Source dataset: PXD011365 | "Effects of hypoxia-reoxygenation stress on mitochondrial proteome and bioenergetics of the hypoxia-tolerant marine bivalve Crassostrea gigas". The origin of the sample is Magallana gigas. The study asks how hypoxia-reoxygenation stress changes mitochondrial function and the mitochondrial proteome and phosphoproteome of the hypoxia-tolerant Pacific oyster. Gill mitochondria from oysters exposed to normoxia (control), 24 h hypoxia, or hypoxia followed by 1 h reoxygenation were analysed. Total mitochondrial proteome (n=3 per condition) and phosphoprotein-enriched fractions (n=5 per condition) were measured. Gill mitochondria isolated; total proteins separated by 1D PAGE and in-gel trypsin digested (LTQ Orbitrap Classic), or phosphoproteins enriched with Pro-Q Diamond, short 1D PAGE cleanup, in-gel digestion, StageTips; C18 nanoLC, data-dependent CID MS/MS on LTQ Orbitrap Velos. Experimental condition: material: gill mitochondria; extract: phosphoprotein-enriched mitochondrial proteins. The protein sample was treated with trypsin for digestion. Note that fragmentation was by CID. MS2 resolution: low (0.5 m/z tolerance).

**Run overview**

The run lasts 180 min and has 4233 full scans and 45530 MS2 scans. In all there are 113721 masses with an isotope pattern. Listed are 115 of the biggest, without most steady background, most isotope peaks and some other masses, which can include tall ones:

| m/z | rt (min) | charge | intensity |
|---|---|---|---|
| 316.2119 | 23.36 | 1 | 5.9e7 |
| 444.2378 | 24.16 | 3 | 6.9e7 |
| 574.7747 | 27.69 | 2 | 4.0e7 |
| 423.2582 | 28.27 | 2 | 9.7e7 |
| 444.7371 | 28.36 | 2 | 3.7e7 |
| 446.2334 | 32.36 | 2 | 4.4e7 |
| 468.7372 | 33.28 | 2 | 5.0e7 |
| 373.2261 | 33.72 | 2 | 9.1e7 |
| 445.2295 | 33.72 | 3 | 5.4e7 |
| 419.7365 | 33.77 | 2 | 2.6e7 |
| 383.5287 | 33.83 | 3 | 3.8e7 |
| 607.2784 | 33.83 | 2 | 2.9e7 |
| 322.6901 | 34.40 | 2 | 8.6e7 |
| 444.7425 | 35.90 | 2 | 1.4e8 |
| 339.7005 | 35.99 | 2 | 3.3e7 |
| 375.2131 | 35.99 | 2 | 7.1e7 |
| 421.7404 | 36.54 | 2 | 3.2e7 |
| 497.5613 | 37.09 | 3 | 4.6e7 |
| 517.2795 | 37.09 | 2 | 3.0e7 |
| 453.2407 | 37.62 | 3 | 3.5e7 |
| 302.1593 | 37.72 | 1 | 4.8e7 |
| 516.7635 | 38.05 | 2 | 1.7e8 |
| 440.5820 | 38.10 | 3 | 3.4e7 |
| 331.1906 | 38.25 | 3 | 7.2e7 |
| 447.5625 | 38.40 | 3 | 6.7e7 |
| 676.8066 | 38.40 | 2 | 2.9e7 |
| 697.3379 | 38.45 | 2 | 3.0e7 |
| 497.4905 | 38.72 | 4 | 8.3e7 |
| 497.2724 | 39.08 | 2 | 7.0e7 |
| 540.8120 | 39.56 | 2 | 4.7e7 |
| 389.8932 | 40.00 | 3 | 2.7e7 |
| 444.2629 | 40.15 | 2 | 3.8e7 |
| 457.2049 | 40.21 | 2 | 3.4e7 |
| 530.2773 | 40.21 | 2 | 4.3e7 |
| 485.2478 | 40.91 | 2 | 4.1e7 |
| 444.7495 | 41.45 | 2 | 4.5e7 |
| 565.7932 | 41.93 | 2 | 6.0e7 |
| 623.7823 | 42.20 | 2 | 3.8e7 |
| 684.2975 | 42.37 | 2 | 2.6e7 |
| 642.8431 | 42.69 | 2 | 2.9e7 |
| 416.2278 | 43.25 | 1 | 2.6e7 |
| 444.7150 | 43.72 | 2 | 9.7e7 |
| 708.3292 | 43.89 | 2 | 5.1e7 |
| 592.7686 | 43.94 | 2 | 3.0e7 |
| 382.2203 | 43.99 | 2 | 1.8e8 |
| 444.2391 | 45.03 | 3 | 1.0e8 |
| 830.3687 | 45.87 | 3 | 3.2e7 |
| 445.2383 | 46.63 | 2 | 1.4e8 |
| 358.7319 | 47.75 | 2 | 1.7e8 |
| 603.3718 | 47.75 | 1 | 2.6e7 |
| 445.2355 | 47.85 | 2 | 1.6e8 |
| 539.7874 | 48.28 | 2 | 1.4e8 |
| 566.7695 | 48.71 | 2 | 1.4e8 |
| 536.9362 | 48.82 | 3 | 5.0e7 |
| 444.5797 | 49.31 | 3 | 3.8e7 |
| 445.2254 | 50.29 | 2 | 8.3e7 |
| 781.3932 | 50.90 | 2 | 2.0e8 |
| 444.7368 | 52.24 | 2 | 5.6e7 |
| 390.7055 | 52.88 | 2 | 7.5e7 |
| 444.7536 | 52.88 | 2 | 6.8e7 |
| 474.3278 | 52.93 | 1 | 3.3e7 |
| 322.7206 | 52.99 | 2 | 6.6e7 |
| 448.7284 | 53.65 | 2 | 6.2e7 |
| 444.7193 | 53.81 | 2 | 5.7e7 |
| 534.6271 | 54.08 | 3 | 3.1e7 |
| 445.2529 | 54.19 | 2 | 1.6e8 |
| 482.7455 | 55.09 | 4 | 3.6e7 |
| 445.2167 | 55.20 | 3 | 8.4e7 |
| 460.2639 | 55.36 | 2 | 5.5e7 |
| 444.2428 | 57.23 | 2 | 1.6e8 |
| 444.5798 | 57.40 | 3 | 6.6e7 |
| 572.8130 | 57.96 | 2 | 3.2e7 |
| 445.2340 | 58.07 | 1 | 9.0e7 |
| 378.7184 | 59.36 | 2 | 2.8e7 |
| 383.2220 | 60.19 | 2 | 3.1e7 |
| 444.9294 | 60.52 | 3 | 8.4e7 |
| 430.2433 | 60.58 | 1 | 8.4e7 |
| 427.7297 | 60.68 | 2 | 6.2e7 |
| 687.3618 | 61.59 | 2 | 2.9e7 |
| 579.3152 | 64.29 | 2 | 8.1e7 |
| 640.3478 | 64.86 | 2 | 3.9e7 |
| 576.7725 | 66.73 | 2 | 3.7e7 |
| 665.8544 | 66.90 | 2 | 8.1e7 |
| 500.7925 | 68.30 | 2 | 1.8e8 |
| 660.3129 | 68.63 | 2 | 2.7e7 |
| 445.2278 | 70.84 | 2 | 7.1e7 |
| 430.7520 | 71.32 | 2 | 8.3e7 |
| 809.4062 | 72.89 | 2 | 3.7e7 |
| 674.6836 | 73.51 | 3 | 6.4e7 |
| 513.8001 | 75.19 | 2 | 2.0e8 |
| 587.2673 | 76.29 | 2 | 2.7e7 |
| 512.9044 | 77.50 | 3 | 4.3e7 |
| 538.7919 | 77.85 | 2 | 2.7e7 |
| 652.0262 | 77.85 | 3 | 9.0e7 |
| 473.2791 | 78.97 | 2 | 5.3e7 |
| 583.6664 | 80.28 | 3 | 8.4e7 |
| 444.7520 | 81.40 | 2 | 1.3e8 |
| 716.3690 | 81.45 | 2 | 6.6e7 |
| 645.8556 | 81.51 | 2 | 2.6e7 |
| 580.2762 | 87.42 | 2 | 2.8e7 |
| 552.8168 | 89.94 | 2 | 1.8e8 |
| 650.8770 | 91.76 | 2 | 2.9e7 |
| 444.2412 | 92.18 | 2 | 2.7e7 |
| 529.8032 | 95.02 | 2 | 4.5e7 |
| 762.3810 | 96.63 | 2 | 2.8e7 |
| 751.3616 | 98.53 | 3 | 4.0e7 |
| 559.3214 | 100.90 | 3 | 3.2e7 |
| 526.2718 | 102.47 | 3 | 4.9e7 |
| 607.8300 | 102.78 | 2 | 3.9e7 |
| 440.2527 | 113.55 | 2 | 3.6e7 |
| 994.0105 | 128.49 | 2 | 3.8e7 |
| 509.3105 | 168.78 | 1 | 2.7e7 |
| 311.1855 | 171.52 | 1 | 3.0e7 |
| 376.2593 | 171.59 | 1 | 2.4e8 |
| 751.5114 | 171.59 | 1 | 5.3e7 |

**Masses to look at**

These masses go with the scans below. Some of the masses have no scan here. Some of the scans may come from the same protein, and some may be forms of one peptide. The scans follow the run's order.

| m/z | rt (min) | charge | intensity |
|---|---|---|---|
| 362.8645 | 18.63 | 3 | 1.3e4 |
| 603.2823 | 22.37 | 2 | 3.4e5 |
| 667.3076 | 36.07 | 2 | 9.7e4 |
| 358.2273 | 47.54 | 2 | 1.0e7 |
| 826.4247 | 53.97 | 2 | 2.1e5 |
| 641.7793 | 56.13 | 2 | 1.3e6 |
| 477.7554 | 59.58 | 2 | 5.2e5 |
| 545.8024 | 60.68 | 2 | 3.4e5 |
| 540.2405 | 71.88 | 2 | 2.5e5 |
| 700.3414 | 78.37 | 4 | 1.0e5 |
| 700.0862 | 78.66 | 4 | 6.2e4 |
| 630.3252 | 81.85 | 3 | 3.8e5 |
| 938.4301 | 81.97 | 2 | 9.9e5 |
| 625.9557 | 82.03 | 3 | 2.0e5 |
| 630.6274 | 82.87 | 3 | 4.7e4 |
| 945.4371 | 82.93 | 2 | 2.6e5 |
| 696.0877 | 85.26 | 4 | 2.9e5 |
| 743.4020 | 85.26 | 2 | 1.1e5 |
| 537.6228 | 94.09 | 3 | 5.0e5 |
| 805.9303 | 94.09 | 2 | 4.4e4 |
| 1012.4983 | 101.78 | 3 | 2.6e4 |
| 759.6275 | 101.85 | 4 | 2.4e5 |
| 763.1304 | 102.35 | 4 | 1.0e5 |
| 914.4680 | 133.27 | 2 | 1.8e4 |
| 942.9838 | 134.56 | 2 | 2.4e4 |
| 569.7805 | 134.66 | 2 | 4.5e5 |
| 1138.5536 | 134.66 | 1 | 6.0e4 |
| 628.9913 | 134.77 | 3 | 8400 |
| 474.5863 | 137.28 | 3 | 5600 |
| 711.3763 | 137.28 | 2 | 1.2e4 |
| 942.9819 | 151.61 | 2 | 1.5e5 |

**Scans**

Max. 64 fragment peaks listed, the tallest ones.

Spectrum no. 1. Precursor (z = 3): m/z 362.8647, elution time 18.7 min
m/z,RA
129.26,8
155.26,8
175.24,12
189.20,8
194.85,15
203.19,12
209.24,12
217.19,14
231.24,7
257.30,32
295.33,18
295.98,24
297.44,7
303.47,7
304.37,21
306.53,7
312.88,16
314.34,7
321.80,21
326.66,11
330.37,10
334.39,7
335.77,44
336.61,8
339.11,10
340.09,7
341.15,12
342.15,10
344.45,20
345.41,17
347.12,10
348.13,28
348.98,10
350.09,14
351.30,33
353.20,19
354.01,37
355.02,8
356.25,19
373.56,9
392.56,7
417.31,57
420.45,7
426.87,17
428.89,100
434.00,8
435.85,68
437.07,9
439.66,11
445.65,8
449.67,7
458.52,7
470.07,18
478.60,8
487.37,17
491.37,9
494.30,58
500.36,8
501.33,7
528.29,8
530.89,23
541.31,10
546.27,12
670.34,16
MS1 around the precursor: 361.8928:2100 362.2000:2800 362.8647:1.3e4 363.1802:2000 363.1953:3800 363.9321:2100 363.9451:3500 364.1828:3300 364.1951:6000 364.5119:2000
ID: SEKPVEIER
Confidence: 99%
Other candidates: nothing close
Peak assignments:
- y1, 175.24
- a2, 189.20
- b2, 217.19
- y2, 304.37
- b6++, 335.77
- b7++, 392.56
- y3, 417.31
- y7++, 435.85
- y8++, 500.36
- b5, 541.31
- y4, 546.27
- b6, 670.34

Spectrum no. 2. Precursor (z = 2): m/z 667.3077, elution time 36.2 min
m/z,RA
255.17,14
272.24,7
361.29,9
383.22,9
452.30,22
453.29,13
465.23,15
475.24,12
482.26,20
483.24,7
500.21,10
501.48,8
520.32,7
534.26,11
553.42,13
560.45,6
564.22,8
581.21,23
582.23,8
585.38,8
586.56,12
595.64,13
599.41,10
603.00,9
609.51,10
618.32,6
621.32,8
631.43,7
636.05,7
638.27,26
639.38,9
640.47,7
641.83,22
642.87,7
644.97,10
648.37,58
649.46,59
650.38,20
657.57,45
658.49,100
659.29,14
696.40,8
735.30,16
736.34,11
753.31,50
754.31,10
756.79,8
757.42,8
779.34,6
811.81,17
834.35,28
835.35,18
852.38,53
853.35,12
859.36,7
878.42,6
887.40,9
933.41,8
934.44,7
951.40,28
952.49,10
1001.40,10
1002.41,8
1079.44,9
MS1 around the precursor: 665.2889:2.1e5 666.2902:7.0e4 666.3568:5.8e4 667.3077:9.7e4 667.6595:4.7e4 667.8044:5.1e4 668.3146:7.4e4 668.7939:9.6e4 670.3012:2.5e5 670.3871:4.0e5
ID: not identified

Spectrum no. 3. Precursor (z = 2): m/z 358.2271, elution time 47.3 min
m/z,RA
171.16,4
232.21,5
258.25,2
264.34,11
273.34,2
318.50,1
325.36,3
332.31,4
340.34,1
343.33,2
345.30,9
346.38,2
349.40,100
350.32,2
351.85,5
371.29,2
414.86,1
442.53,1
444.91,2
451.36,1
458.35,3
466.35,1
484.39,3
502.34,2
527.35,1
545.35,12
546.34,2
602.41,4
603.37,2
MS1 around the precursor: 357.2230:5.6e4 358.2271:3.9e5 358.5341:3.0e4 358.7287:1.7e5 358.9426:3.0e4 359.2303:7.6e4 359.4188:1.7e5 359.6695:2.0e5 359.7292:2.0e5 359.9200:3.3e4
ID: LGSILGR
Confidence: 98%
Other candidates: nothing close
Peak assignments:
- b2, 171.16
- y2, 232.21
- b3, 258.25
- y5-H2O++, 264.34
- a4, 343.33
- y3, 345.30
- prec-H2O++, 349.40
- b4, 371.29
- y4, 458.35
- b5, 484.39
- y5, 545.35
- y5 iso1, 546.34
- y6, 602.41
- y6 iso1, 603.37

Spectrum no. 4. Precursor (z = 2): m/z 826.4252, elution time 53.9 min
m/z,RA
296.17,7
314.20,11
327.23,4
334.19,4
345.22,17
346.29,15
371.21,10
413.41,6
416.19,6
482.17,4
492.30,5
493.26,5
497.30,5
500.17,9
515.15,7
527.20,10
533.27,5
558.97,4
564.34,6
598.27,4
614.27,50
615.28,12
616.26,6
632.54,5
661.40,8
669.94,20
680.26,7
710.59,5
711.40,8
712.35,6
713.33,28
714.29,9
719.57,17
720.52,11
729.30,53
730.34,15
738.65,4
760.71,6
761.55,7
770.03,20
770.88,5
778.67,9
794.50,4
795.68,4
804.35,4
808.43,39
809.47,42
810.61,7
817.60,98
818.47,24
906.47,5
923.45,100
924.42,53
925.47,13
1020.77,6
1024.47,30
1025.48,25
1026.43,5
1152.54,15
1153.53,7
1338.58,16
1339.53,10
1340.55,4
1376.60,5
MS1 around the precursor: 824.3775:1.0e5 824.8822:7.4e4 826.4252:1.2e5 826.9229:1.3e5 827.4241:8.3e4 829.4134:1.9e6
ID: (ac)-ATVGEQTPIVSNHTR
Confidence: 99%
Other candidates: nothing close
Peak assignments:
- b3-H2O, 296.17
- b3, 314.20
- b4, 371.21
- b5-H2O, 482.17
- b5, 500.17
- y4, 527.20
- y5, 614.27
- y5 iso1, 615.28
- y12++, 669.94
- y6, 713.33
- y6 iso1, 714.29
- y13++, 719.57
- b7, 729.30
- b7 iso1, 730.34
- y14++, 770.03
- b8-H2O or y7-H2O, 808.43
- prec-H2O++, 817.60
- y8-NH3, 906.47
- y8, 923.45
- y8 iso1, 924.42
- y9, 1024.47
- y10, 1152.54
- y10 iso1, 1153.53
- y12, 1338.58
- y12 iso1, 1339.53
- b13, 1376.60

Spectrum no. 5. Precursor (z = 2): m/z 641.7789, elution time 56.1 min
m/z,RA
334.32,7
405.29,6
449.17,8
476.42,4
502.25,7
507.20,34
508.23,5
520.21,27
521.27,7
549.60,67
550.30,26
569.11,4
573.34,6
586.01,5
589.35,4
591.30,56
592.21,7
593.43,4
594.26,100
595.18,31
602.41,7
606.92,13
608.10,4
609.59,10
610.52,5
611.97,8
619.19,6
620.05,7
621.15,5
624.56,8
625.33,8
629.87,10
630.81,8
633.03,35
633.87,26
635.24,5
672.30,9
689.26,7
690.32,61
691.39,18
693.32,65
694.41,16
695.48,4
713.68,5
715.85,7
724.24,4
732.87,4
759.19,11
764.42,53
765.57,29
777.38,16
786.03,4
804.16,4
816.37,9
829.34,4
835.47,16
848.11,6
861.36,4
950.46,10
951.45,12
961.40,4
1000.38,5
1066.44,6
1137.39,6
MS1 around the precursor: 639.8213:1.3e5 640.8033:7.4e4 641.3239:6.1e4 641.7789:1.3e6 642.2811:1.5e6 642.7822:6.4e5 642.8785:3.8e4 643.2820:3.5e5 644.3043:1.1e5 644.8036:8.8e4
ID: none found

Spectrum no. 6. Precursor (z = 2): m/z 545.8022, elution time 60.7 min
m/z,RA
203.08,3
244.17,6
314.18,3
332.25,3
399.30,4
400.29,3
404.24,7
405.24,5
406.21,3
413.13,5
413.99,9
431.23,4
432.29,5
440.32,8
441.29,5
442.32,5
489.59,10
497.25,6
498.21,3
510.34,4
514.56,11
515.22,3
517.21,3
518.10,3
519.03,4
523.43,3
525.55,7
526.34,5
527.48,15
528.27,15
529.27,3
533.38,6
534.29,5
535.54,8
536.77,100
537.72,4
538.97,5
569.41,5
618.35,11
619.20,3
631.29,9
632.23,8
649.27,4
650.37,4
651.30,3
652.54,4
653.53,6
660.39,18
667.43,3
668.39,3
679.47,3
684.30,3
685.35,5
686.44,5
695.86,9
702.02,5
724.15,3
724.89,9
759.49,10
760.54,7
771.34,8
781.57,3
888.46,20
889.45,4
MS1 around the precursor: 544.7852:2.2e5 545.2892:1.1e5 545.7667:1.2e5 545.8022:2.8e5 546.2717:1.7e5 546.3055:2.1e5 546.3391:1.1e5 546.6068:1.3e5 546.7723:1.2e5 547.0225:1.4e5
ID: TTEVLDTALK
Confidence: 95%
Other candidates: nothing close
Peak assignments:
- b2, 203.08
- b3, 332.25
- b4-H2O, 413.13
- b4, 431.23
- y4, 432.29
- prec-H2O++, 536.77
- a6, 631.29
- y6, 660.39
- y7, 759.49
- y8, 888.46
- y8 iso1, 889.45

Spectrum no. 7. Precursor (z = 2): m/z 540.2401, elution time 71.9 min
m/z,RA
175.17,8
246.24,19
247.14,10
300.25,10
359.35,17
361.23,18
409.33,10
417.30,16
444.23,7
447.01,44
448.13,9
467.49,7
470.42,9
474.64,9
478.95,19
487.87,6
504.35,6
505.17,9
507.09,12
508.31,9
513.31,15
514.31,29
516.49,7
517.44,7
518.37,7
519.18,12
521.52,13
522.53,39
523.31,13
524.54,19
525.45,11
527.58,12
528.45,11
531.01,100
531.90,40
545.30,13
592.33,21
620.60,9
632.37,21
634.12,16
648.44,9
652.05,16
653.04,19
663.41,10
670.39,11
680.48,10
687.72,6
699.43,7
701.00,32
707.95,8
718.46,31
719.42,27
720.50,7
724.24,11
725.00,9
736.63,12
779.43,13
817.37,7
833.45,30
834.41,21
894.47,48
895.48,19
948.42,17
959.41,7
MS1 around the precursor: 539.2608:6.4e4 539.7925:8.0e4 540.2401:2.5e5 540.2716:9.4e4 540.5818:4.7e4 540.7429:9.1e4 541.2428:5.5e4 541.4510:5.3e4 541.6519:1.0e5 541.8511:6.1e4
ID: MDNC(pam)WLAR
Confidence: 90%
Other candidates: nothing close
Peak assignments:
- y1, 175.17
- y2, 246.24
- b2, 247.14
- y3, 359.35
- b3, 361.23
- y6++, 417.30
- prec-H2O++, 531.01
- y4, 545.30
- y5, 719.42
- y5 iso1, 720.50
- b6-NH3, 817.37
- y6, 833.45
- y7, 948.42

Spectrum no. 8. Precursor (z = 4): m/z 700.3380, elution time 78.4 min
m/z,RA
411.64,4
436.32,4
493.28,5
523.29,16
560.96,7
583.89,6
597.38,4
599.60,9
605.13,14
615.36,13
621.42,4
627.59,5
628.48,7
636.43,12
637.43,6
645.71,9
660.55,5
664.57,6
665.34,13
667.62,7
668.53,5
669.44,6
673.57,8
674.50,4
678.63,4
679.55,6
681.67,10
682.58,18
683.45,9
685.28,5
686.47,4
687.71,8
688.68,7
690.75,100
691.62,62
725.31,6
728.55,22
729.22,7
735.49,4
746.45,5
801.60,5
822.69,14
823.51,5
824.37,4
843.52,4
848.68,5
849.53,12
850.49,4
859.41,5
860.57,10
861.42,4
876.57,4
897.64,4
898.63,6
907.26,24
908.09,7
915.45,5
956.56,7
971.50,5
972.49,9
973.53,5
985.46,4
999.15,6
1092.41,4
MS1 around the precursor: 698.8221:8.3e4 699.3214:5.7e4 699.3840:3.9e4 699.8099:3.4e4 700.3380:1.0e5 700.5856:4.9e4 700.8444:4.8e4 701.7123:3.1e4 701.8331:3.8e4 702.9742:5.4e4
ID: C(cam)LHSVGAPYPLKEPM(ox)VSNWPC(cam)NPK via the M+1 peak
Confidence: 90%
Other candidates: nothing close
Peak assignments:
- y15+++, 605.13
- y5, 615.36
- b6-H2O, 636.43
- b6-H2O iso1, 637.43
- b7, 725.31
- b19+++ or y19-H2O+++, 728.55
- y15++, 907.26
- y7, 915.45

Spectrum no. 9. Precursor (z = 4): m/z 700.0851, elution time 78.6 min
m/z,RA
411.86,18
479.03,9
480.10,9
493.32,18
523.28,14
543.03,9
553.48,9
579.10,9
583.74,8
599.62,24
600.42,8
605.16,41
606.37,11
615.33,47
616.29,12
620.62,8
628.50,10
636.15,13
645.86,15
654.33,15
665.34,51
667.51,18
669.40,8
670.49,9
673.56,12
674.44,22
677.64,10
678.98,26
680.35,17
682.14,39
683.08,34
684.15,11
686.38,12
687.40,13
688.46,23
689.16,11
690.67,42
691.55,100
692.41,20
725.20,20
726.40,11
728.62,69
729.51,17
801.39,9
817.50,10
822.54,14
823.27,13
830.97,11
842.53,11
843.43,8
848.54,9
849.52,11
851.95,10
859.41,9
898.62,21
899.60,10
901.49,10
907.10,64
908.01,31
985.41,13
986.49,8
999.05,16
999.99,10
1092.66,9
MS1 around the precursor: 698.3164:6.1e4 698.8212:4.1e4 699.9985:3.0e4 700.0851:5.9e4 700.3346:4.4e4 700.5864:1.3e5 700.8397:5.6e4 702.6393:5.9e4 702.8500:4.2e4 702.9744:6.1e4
ID: C(cam)LHSVGAPYPLKEPM(ox)VSNWPC(cam)NPK
Confidence: 98%
Other candidates: nothing close
Peak assignments:
- b8++, 411.86
- y15+++, 605.16
- y5, 615.33
- y5 iso1, 616.29
- b6, 654.33
- y6, 801.39
- b8, 822.54
- y15++, 907.10
- b9 or y8-NH3, 985.41
- b18++, 999.05

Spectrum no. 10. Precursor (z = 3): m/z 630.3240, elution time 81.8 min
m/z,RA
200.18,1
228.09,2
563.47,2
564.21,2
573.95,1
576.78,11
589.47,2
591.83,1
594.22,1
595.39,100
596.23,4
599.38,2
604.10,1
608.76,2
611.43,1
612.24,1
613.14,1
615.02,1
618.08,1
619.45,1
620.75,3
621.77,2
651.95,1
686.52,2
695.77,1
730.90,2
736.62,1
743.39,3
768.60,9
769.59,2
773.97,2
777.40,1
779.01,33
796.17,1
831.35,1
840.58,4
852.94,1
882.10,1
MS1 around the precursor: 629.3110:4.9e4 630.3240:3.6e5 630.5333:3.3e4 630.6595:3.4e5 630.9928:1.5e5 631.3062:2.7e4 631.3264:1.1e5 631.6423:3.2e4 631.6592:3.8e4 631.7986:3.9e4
ID: INGKDAITSEEIDEINK
Confidence: 30%
Other candidates: nothing close
Peak assignments:
- b2, 228.09
- y10++, 589.47

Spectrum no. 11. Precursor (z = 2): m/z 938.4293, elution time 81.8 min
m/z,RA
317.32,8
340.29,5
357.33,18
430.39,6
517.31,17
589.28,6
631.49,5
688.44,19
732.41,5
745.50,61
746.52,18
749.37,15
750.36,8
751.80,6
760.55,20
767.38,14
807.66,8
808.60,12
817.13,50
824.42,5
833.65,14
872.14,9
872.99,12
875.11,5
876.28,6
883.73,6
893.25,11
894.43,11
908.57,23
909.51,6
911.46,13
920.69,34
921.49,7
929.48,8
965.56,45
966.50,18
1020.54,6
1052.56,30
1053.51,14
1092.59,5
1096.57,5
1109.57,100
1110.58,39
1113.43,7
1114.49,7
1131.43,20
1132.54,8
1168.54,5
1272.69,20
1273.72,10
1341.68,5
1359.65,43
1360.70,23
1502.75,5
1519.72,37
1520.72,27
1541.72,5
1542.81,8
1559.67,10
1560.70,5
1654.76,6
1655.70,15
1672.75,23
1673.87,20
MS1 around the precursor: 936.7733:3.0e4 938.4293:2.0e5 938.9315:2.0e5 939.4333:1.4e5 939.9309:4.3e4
ID: NEIC(cam)SYGSGYGGNSLLGK
Confidence: 99%
Other candidates: nothing close
Peak assignments:
- y3, 317.32
- b3-NH3, 340.29
- b3, 357.33
- y4, 430.39
- b4 or y5, 517.31
- y6, 631.49
- y7, 688.44
- y8, 745.50
- y8 iso1, 746.52
- b6-H2O, 749.37
- y15++, 760.55
- b6, 767.38
- y16++, 817.13
- b7, 824.42
- b8-H2O, 893.25
- b8-NH3, 894.43
- y9, 908.57
- y9 iso1, 909.51
- b8, 911.46
- prec-H2O++, 929.48
- y10, 965.56
- y10 iso1, 966.50
- y11, 1052.56
- y11 iso1, 1053.51
- y12-NH3, 1092.59
- y12, 1109.57
- y12 iso1, 1110.58
- b10-H2O, 1113.43
- b10-NH3, 1114.49
- b10, 1131.43
- b10 iso1, 1132.54
- y13, 1272.69
- y13 iso1, 1273.72
- y14, 1359.65
- y14 iso1, 1360.70
- y15-NH3, 1502.75
- y15, 1519.72
- y15 iso1, 1520.72
- b15-H2O, 1541.72
- b15, 1559.67
- b15 iso1, 1560.70
- b16-H2O, 1654.76
- b16-NH3, 1655.70
- b16, 1672.75
- b16 iso1, 1673.87

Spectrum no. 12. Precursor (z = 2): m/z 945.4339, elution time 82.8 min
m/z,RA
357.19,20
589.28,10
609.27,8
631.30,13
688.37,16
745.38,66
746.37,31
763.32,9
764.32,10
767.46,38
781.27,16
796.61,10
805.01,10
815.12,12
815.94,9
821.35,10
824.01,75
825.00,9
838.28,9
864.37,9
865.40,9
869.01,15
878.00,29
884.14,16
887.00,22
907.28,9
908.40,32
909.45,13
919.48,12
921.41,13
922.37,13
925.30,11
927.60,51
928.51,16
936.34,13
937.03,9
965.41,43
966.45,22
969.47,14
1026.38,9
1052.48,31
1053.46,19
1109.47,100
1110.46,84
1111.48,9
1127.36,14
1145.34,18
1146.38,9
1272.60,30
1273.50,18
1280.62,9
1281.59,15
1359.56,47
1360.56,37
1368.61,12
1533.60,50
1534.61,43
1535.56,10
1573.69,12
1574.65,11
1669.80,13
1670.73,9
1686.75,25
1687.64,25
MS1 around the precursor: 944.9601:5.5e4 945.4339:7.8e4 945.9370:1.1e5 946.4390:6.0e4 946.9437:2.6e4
Compared with scan 11, the neutral mass is about 14.01 Da heavier. Recurring here: that scan's y7, y8, y9, y10, y11, y12, y13 and y14. Moved by the same mass: scan 11's b6 to 781.27, b7 to 838.28, b8 to 925.30, b10 to 1145.34, b15 to 1573.69.
ID: NEIC(pam)SYGSGYGGNSLLGK
Confidence: 90%
Other candidates: nothing close
Peak assignments:
- b3, 357.19
- y6, 631.30
- y7, 688.37
- y8, 745.38
- y8 iso1, 746.37
- b6-H2O, 763.32
- b6-NH3, 764.32
- y15++, 767.46
- b6, 781.27
- b7-NH3, 821.35
- y16++, 824.01
- b7, 838.28
- b8-H2O, 907.28
- y9, 908.40
- y9 iso1, 909.45
- b8, 925.30
- prec-H2O++, 936.34
- y10, 965.41
- y10 iso1, 966.45
- y11, 1052.48
- y11 iso1, 1053.46
- y12, 1109.47
- y12 iso1, 1110.46
- b10-H2O, 1127.36
- b10, 1145.34
- b10 iso1, 1146.38
- y13, 1272.60
- y13 iso1, 1273.50
- y14, 1359.56
- y14 iso1, 1360.56
- y15, 1533.60
- y15 iso1, 1534.61
- b15, 1573.69
- b15 iso1, 1574.65
- b16, 1686.75
- b16 iso1, 1687.64

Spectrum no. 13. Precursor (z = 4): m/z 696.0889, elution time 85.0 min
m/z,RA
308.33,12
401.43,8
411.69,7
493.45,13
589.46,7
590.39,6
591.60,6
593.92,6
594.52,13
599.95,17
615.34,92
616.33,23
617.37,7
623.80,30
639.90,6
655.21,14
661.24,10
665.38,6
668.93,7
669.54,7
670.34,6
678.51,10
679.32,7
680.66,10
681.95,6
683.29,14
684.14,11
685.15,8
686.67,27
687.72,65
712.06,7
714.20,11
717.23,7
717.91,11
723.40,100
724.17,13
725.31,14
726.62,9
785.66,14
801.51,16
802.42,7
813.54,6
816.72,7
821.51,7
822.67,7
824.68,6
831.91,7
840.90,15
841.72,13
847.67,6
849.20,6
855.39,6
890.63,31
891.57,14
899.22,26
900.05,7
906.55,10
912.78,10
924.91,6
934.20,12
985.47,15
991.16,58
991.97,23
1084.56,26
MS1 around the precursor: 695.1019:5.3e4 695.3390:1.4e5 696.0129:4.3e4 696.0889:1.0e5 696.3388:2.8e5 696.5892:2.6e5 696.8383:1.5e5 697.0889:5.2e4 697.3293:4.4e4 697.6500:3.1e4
Compared with scan 9, this peptide measures about 15.98 Da lighter. Shared peaks include scan 9's b8++, y5 and y6. Shifted by that mass, divided by the ion's charge: that scan's b18++ to 991.16, y15++ to 899.22, y15+++ to 599.95.
ID: C(cam)LHSVGAPYPLKEPMVSNWPC(cam)NPK
Confidence: 90%
Other candidates: nothing close
Peak assignments:
- y5++, 308.33
- y6++, 401.43
- b8++, 411.69
- b9++, 493.45
- y15+++, 599.95
- y5, 615.34
- y5 iso1, 616.33
- b18+++, 661.24
- y11++, 665.38
- y17+++, 686.67
- b13-H2O++, 717.91
- b19+++, 723.40
- b7, 725.31
- y6, 801.51
- y6 iso1, 802.42
- b15++, 840.90
- b16++, 890.63
- y15++, 899.22
- b17++, 934.20
- b9, 985.47
- b18++, 991.16

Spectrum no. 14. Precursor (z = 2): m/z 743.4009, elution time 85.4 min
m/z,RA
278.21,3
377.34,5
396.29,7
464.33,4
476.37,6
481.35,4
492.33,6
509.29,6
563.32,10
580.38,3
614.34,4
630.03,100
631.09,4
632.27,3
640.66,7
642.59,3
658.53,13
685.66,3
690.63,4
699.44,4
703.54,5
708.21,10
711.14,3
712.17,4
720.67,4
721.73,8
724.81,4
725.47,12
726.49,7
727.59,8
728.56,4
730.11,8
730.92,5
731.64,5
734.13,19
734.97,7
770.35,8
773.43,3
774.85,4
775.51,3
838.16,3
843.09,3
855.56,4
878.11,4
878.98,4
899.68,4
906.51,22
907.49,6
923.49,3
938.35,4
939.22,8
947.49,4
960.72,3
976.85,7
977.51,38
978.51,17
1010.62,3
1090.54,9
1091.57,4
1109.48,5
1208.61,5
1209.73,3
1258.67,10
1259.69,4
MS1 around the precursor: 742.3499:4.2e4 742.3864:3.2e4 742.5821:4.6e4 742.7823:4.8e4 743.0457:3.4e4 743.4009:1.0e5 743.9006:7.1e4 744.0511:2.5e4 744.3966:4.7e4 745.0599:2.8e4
ID: no peptide assigned

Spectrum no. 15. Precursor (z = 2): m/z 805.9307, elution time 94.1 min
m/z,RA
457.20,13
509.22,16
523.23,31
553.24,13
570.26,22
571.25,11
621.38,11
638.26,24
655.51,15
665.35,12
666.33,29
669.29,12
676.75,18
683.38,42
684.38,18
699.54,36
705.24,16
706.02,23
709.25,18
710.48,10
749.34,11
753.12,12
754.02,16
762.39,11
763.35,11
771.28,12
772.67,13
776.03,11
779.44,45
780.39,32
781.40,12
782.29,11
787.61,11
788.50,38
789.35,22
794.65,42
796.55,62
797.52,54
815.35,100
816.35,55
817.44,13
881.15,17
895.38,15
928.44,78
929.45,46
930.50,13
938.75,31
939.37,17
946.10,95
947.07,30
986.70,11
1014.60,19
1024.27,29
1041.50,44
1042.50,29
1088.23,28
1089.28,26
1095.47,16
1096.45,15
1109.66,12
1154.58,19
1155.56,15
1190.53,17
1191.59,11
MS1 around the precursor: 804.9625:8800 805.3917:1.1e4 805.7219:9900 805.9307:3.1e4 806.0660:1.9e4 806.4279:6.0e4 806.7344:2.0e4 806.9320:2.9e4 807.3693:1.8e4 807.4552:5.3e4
ID: NVNELIIPFSAEHK
Confidence: 99%
Other candidates: nothing close
Peak assignments:
- b4, 457.20
- b5-NH3 or y5-H2O, 553.24
- b5, 570.26
- y5, 571.25
- b6-H2O, 665.35
- b6-NH3, 666.33
- b6, 683.38
- b6 iso1, 684.38
- y12++, 699.54
- b7-NH3, 779.44
- y7, 815.35
- y7 iso1, 816.35
- y8, 928.44
- y8 iso1, 929.45
- y9, 1041.50
- y9 iso1, 1042.50
- b10-H2O, 1109.66
- y10, 1154.58
- y10 iso1, 1155.56

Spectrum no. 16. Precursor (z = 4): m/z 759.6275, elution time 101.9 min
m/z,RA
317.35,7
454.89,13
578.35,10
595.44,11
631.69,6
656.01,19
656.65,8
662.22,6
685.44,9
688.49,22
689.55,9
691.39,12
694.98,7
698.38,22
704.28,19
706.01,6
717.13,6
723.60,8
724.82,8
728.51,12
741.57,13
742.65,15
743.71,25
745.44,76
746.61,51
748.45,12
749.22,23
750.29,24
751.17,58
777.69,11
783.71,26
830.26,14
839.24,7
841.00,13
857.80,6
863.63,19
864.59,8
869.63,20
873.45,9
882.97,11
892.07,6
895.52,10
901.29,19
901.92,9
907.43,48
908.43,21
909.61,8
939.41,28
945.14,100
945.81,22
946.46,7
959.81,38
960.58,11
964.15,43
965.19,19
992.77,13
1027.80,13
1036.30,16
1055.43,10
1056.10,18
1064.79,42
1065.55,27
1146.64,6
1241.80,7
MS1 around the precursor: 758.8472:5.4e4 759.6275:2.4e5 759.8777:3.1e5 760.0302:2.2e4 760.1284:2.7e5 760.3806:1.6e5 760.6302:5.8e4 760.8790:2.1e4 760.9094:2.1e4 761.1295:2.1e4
Compared with scan 11, this peptide measures about 1159.64 Da heavier. Shared peaks include scan 11's y3, y7 and y8.
ID: ETIIAHLPERNEIC(cam)SYGSGYGGNSLLGK
Confidence: 90%
Other candidates: nothing close
Peak assignments:
- y3, 317.35
- y9++, 454.89
- b17+++, 662.22
- y7, 688.49
- y7 iso1, 689.55
- y8, 745.44
- b14++, 839.24
- b24+++, 869.63
- b25+++, 907.43
- b26+++, 945.14
- b16++, 964.15
- b17++, 992.77
- b18++, 1036.30
- b19++, 1064.79

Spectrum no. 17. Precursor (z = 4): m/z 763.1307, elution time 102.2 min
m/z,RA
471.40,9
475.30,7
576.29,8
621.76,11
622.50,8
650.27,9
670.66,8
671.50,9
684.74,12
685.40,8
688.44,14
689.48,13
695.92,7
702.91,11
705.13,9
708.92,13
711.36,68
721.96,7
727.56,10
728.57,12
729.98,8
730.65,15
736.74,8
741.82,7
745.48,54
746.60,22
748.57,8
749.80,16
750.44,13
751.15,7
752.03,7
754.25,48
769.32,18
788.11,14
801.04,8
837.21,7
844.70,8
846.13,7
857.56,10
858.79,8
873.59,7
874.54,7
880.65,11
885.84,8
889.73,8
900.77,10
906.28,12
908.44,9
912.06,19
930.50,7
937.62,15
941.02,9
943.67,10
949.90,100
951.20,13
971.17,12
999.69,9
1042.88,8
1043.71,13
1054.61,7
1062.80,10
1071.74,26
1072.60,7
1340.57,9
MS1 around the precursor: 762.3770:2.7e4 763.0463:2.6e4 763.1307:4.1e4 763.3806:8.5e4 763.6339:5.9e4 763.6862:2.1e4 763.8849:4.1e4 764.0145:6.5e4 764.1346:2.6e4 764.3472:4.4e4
ID: ETIIAHLPE(me)RNEIC(cam)SYGSGYGGNSLLGK
Confidence: 25%
Other candidates: ETIIAHLPERNE(me)IC(cam)SYGSGYGGNSLLGK 25%; E(me)TIIAHLPERNEIC(cam)SYGSGYGGNSLLGK 20%; ETIIAHLPER(me)NEIC(cam)SYGSGYGGNSLLGK 15%
Peak assignments (top candidate):
- y14-H2O++ or y7-NH3, 671.50
- y7, 688.44
- b18+++, 695.92
- y8, 745.48
- y8 iso1, 746.60
- a7, 750.44
- b20+++, 769.32
- b14++, 846.13
- b8-H2O, 857.56
- b15++, 889.73
- y9, 908.44
- b25+++, 912.06
- b26+++, 949.90
- b16++, 971.17
- b17++, 999.69
- b18++, 1042.88
- b19++, 1071.74

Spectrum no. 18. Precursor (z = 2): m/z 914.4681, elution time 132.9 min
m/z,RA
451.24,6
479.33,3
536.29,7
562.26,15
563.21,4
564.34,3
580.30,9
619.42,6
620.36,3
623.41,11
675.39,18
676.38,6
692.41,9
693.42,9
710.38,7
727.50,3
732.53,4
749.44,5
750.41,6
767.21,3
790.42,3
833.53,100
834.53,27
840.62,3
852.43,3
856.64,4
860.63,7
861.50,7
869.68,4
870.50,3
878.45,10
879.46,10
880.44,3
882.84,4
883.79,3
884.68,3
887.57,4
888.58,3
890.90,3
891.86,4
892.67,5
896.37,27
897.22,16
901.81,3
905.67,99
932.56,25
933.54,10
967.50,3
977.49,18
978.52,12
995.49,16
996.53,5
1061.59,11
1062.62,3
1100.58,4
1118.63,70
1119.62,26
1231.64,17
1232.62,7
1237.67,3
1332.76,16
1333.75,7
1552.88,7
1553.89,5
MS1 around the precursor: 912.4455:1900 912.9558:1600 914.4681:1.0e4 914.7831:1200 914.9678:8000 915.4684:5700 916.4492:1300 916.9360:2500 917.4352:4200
ID: QFGYTIGEVPISFVDR
Confidence: 99%
Other candidates: nothing close
Peak assignments:
- b4-NH3, 479.33
- y4, 536.29
- b5-NH3, 580.30
- y5, 623.41
- b6-H2O, 692.41
- b6-NH3, 693.42
- b6, 710.38
- b7-H2O, 749.44
- b7-NH3, 750.41
- y7, 833.53
- y7 iso1, 834.53
- b8-H2O, 878.45
- b8, 896.37
- b8 iso1, 897.22
- prec-H2O++, 905.67
- y8, 932.56
- y8 iso1, 933.54
- a9, 967.50
- b9-H2O, 977.49
- b9, 995.49
- b9 iso1, 996.53
- y9, 1061.59
- y9 iso1, 1062.62
- y10-H2O, 1100.58
- y10, 1118.63
- y10 iso1, 1119.62
- y11, 1231.64
- y11 iso1, 1232.62
- y12, 1332.76
- y12 iso1, 1333.75
- y14, 1552.88
- y14 iso1, 1553.89

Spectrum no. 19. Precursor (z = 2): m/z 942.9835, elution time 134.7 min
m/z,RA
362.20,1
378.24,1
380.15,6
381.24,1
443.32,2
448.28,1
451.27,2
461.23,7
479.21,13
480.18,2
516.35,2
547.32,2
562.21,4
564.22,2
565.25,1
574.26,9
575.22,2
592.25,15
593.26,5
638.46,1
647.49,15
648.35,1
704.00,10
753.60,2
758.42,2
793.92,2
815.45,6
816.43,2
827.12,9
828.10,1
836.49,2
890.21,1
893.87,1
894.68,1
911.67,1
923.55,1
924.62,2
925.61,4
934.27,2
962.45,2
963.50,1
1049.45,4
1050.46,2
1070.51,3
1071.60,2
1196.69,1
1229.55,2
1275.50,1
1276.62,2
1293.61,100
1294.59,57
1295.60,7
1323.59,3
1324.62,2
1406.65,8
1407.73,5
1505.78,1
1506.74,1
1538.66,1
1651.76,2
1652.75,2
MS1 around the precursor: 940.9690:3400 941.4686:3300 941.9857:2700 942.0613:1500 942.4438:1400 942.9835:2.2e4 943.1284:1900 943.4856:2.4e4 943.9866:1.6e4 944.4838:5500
ID: TMFVIPFSM(ox)GPVGSALSK
Confidence: 99%
Other candidates: nothing close
Peak assignments:
- b3, 380.15
- b3 iso1, 381.24
- b4-H2O, 461.23
- b4, 479.21
- b4 iso1, 480.18
- y6, 562.21
- a5, 564.22
- b5-H2O, 574.26
- b5-H2O iso1, 575.22
- b5, 592.25
- b5 iso1, 593.26
- y13++, 647.49
- y14++, 704.00
- y15++, 753.60
- y8, 758.42
- y9, 815.45
- y9 iso1, 816.43
- y16++, 827.12
- y10, 962.45
- y10 iso1, 963.50
- y11, 1049.45
- y11 iso1, 1050.46
- b9, 1070.51
- b9 iso1, 1071.60
- y13, 1293.61
- y13 iso1, 1294.59
- b12, 1323.59
- b12 iso1, 1324.62
- y14, 1406.65
- y14 iso1, 1407.73
- b15, 1538.66
- b16, 1651.76
- b16 iso1, 1652.75

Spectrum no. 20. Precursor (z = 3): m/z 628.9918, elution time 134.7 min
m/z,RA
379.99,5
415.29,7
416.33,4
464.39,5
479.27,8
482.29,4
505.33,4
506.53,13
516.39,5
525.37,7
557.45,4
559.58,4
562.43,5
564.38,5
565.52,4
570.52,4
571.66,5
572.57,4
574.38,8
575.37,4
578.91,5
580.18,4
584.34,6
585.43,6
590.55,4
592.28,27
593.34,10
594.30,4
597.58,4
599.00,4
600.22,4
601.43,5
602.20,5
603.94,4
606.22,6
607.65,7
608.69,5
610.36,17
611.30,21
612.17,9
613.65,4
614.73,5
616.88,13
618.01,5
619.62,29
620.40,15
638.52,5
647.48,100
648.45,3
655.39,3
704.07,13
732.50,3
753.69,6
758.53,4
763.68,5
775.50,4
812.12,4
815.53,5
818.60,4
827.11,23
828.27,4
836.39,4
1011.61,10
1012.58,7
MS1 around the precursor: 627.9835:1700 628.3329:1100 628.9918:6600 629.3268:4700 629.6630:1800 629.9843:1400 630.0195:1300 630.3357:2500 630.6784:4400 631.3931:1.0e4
The same neutral mass as scan 19, at another charge and at about the same time. Shared peaks include scan 19's b4, b5, y6, y8, y9, y13++, y14++ and y16++.
ID: TMFVIPFSM(ox)GPVGSALSK
Confidence: 99%
Other candidates: nothing close
Peak assignments:
- b4, 479.27
- y5, 505.33
- y6, 562.43
- b5, 592.28
- b5 iso1, 593.34
- y13++, 647.48
- y14++, 704.07
- y8, 758.53
- y9, 815.53
- y16++, 827.11
- b7, 836.39

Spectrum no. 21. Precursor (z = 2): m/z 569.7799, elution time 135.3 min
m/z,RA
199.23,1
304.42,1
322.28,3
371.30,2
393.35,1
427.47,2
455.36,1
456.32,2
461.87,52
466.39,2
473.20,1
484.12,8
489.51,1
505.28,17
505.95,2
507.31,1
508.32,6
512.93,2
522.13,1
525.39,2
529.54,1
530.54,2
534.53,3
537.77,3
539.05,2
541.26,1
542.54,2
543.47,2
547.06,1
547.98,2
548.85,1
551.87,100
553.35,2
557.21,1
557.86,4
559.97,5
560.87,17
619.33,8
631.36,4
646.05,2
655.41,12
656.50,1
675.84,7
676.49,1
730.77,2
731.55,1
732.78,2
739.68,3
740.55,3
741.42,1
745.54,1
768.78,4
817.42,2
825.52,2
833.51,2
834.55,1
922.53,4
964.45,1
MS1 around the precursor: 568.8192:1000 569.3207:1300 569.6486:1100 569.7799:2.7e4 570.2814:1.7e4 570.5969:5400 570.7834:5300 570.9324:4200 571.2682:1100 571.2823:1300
ID: (ac)-SSPGLFDAFR
Confidence: 99%
Other candidates: nothing close
Peak assignments:
- y2, 322.28
- b4, 371.30
- y8++, 461.87
- b5, 484.12
- y9++, 505.28
- y4, 508.32
- prec-H2O++, 560.87
- b6, 631.36
- y5, 655.41
- y5 iso1, 656.50
- b8, 817.42
- y8, 922.53

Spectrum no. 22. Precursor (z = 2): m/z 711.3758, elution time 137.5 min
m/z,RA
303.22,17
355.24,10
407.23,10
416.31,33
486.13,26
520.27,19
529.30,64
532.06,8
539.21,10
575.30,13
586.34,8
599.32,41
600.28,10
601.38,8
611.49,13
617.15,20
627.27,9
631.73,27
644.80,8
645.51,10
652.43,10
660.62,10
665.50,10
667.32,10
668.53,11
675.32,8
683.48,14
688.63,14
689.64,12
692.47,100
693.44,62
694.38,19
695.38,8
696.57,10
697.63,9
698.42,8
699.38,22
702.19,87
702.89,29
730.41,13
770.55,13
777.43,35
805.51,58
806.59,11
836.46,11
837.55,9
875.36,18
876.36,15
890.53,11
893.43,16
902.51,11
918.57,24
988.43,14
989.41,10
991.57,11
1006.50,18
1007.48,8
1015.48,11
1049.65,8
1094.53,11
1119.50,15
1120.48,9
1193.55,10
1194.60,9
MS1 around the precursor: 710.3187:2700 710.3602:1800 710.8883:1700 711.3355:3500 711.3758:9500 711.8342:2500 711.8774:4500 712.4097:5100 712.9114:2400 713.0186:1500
ID: ENEMLLYILQR
Confidence: 99%
Other candidates: nothing close
Peak assignments:
- y2, 303.22
- y3, 416.31
- b4-H2O, 486.13
- y4, 529.30
- b5-H2O, 599.32
- y5, 692.47
- prec-H2O++, 702.19
- b6, 730.41
- y6, 805.51
- y6 iso1, 806.59
- b7-H2O, 875.36
- b7, 893.43
- y7, 918.57
- b8-H2O, 988.43
- b8-H2O iso1, 989.41
- b8, 1006.50
- b8 iso1, 1007.48
- y8, 1049.65
- b9, 1119.50
- b9 iso1, 1120.48

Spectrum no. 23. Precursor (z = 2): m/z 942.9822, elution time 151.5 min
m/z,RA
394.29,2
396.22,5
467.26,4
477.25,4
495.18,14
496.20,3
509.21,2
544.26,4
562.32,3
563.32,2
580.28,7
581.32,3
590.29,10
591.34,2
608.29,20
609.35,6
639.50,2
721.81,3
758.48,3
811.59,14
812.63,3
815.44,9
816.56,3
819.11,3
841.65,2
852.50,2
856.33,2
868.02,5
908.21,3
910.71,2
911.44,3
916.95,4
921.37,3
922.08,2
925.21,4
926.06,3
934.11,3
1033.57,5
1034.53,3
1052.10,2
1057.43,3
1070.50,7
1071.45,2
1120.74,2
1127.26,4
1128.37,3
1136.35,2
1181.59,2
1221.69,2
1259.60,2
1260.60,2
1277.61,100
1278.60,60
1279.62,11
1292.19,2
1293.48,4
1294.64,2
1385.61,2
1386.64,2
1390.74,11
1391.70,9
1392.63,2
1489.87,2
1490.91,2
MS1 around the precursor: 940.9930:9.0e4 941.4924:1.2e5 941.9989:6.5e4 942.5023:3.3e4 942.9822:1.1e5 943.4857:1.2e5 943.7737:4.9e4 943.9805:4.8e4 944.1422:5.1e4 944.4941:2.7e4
The same precursor as scan 19, but 17 min later. A modification may sit on another residue here, which would move the fragments between the two sites. Shared peaks include scan 19's b9, y6, y8 and y9.
ID: TM(ox)FVIPFSMGPVGSALSK
Confidence: 90%
Other candidates: nothing close
Peak assignments:
- b3, 396.22
- a4, 467.26
- b4-H2O, 477.25
- b4, 495.18
- b4 iso1, 496.20
- y6-H2O, 544.26
- y6, 562.32
- a5, 580.28
- b5-H2O, 590.29
- b5-H2O iso1, 591.34
- b5, 608.29
- b5 iso1, 609.35
- y13++, 639.50
- y8, 758.48
- y9, 815.44
- y9 iso1, 816.56
- y16++, 819.11
- a8, 911.44
- b8-H2O, 921.37
- prec-H2O++, 934.11
- y11, 1033.57
- y11 iso1, 1034.53
- b9, 1070.50
- b9 iso1, 1071.45
- y13-H2O, 1259.60
- y13, 1277.61
- y13 iso1, 1278.60
- y14, 1390.74
- y14 iso1, 1391.70
- y15, 1489.87
- y15 iso1, 1490.91

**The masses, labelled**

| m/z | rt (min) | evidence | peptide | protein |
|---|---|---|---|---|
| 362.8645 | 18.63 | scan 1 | SEKPVEIER | Phospholipid-transporting ATPase (A0A8W8I593) |
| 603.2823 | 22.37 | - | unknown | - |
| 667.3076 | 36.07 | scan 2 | unknown | - |
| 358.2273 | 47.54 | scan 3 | LGSILGR | phosphoenolpyruvate carboxykinase (GTP) (A0A8W8KGD5) |
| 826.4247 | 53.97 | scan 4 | (ac)-ATVGEQTPIVSNHTR | Serine/threonine-protein kinase tricornered (A0A8W8NGH3) |
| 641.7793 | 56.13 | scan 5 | unknown | - |
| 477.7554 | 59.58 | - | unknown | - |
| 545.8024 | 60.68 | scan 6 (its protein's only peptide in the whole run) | TTEVLDTALK | Phosphatidate cytidylyltransferase (A0A8W8IPJ7) (rests on one peptide) |
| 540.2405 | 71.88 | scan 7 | MDNC(pam)WLAR | phosphoenolpyruvate carboxykinase (GTP) (A0A8W8KGD5) |
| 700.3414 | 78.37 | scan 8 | C(cam)LHSVGAPYPLKEPM(ox)VSNWPC(cam)NPK via the M+1 peak | phosphoenolpyruvate carboxykinase (GTP) (A0A8W8KGD5) |
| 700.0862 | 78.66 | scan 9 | C(cam)LHSVGAPYPLKEPM(ox)VSNWPC(cam)NPK | phosphoenolpyruvate carboxykinase (GTP) (A0A8W8KGD5) |
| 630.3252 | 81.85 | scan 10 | INGKDAITSEEIDEINK (only a guess) | - |
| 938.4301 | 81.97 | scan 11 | NEIC(cam)SYGSGYGGNSLLGK | phosphoenolpyruvate carboxykinase (GTP) (A0A8W8KGD5) |
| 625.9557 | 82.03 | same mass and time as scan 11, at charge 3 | NEIC(cam)SYGSGYGGNSLLGK | phosphoenolpyruvate carboxykinase (GTP) (A0A8W8KGD5) |
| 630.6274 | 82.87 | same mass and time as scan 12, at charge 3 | NEIC(pam)SYGSGYGGNSLLGK | phosphoenolpyruvate carboxykinase (GTP) (A0A8W8KGD5) |
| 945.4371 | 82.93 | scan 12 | NEIC(pam)SYGSGYGGNSLLGK | phosphoenolpyruvate carboxykinase (GTP) (A0A8W8KGD5) |
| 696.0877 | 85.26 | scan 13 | C(cam)LHSVGAPYPLKEPMVSNWPC(cam)NPK | phosphoenolpyruvate carboxykinase (GTP) (A0A8W8KGD5) |
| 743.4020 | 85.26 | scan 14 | unknown | - |
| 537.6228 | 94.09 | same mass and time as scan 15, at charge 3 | NVNELIIPFSAEHK | a variant or close relative of Dual oxidase maturation factor 1 (A0A8W8INN9) |
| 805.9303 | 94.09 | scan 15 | NVNELIIPFSAEHK | a variant or close relative of Dual oxidase maturation factor 1 (A0A8W8INN9) |
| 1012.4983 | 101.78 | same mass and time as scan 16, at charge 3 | ETIIAHLPERNEIC(cam)SYGSGYGGNSLLGK | phosphoenolpyruvate carboxykinase (GTP) (A0A8W8KGD5) |
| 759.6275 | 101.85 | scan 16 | ETIIAHLPERNEIC(cam)SYGSGYGGNSLLGK | phosphoenolpyruvate carboxykinase (GTP) (A0A8W8KGD5) |
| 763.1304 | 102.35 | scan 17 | ETIIAHLPE(me)RNEIC(cam)SYGSGYGGNSLLGK (site uncertain) | phosphoenolpyruvate carboxykinase (GTP) (A0A8W8KGD5) |
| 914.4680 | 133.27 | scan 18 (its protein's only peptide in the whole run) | QFGYTIGEVPISFVDR | Dolichol-phosphate mannosyltransferase subunit 1 (A0A8W8K464) (rests on one peptide) |
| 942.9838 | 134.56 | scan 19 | TMFVIPFSM(ox)GPVGSALSK | phosphoenolpyruvate carboxykinase (GTP) (A0A8W8KGD5) |
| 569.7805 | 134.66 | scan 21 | (ac)-SSPGLFDAFR | Dual oxidase maturation factor 1 (A0A8W8INN9) |
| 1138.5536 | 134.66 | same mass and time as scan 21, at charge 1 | (ac)-SSPGLFDAFR | Dual oxidase maturation factor 1 (A0A8W8INN9) |
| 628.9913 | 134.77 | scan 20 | TMFVIPFSM(ox)GPVGSALSK | phosphoenolpyruvate carboxykinase (GTP) (A0A8W8KGD5) |
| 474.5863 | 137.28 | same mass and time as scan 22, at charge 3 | ENEMLLYILQR | phosphoenolpyruvate carboxykinase (GTP) (A0A8W8KGD5) |
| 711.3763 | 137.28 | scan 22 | ENEMLLYILQR | phosphoenolpyruvate carboxykinase (GTP) (A0A8W8KGD5) |
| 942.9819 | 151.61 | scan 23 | TM(ox)FVIPFSMGPVGSALSK | phosphoenolpyruvate carboxykinase (GTP) (A0A8W8KGD5) |

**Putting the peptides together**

- Scans 3, 7, 8, 9, 11, 12, 13, 16, 17, 19, 20, 22 and 23: 7 peptides of phosphoenolpyruvate carboxykinase (GTP) (A0A8W8KGD5, Magallana gigas). These scans cover residues 87-97, 107-114, 174-191, 228-279 and 286-292 of its 660 residues.
- Scans 15 and 21: 2 peptides of Dual oxidase maturation factor 1 (A0A8W8INN9, Magallana gigas) or of its close relatives.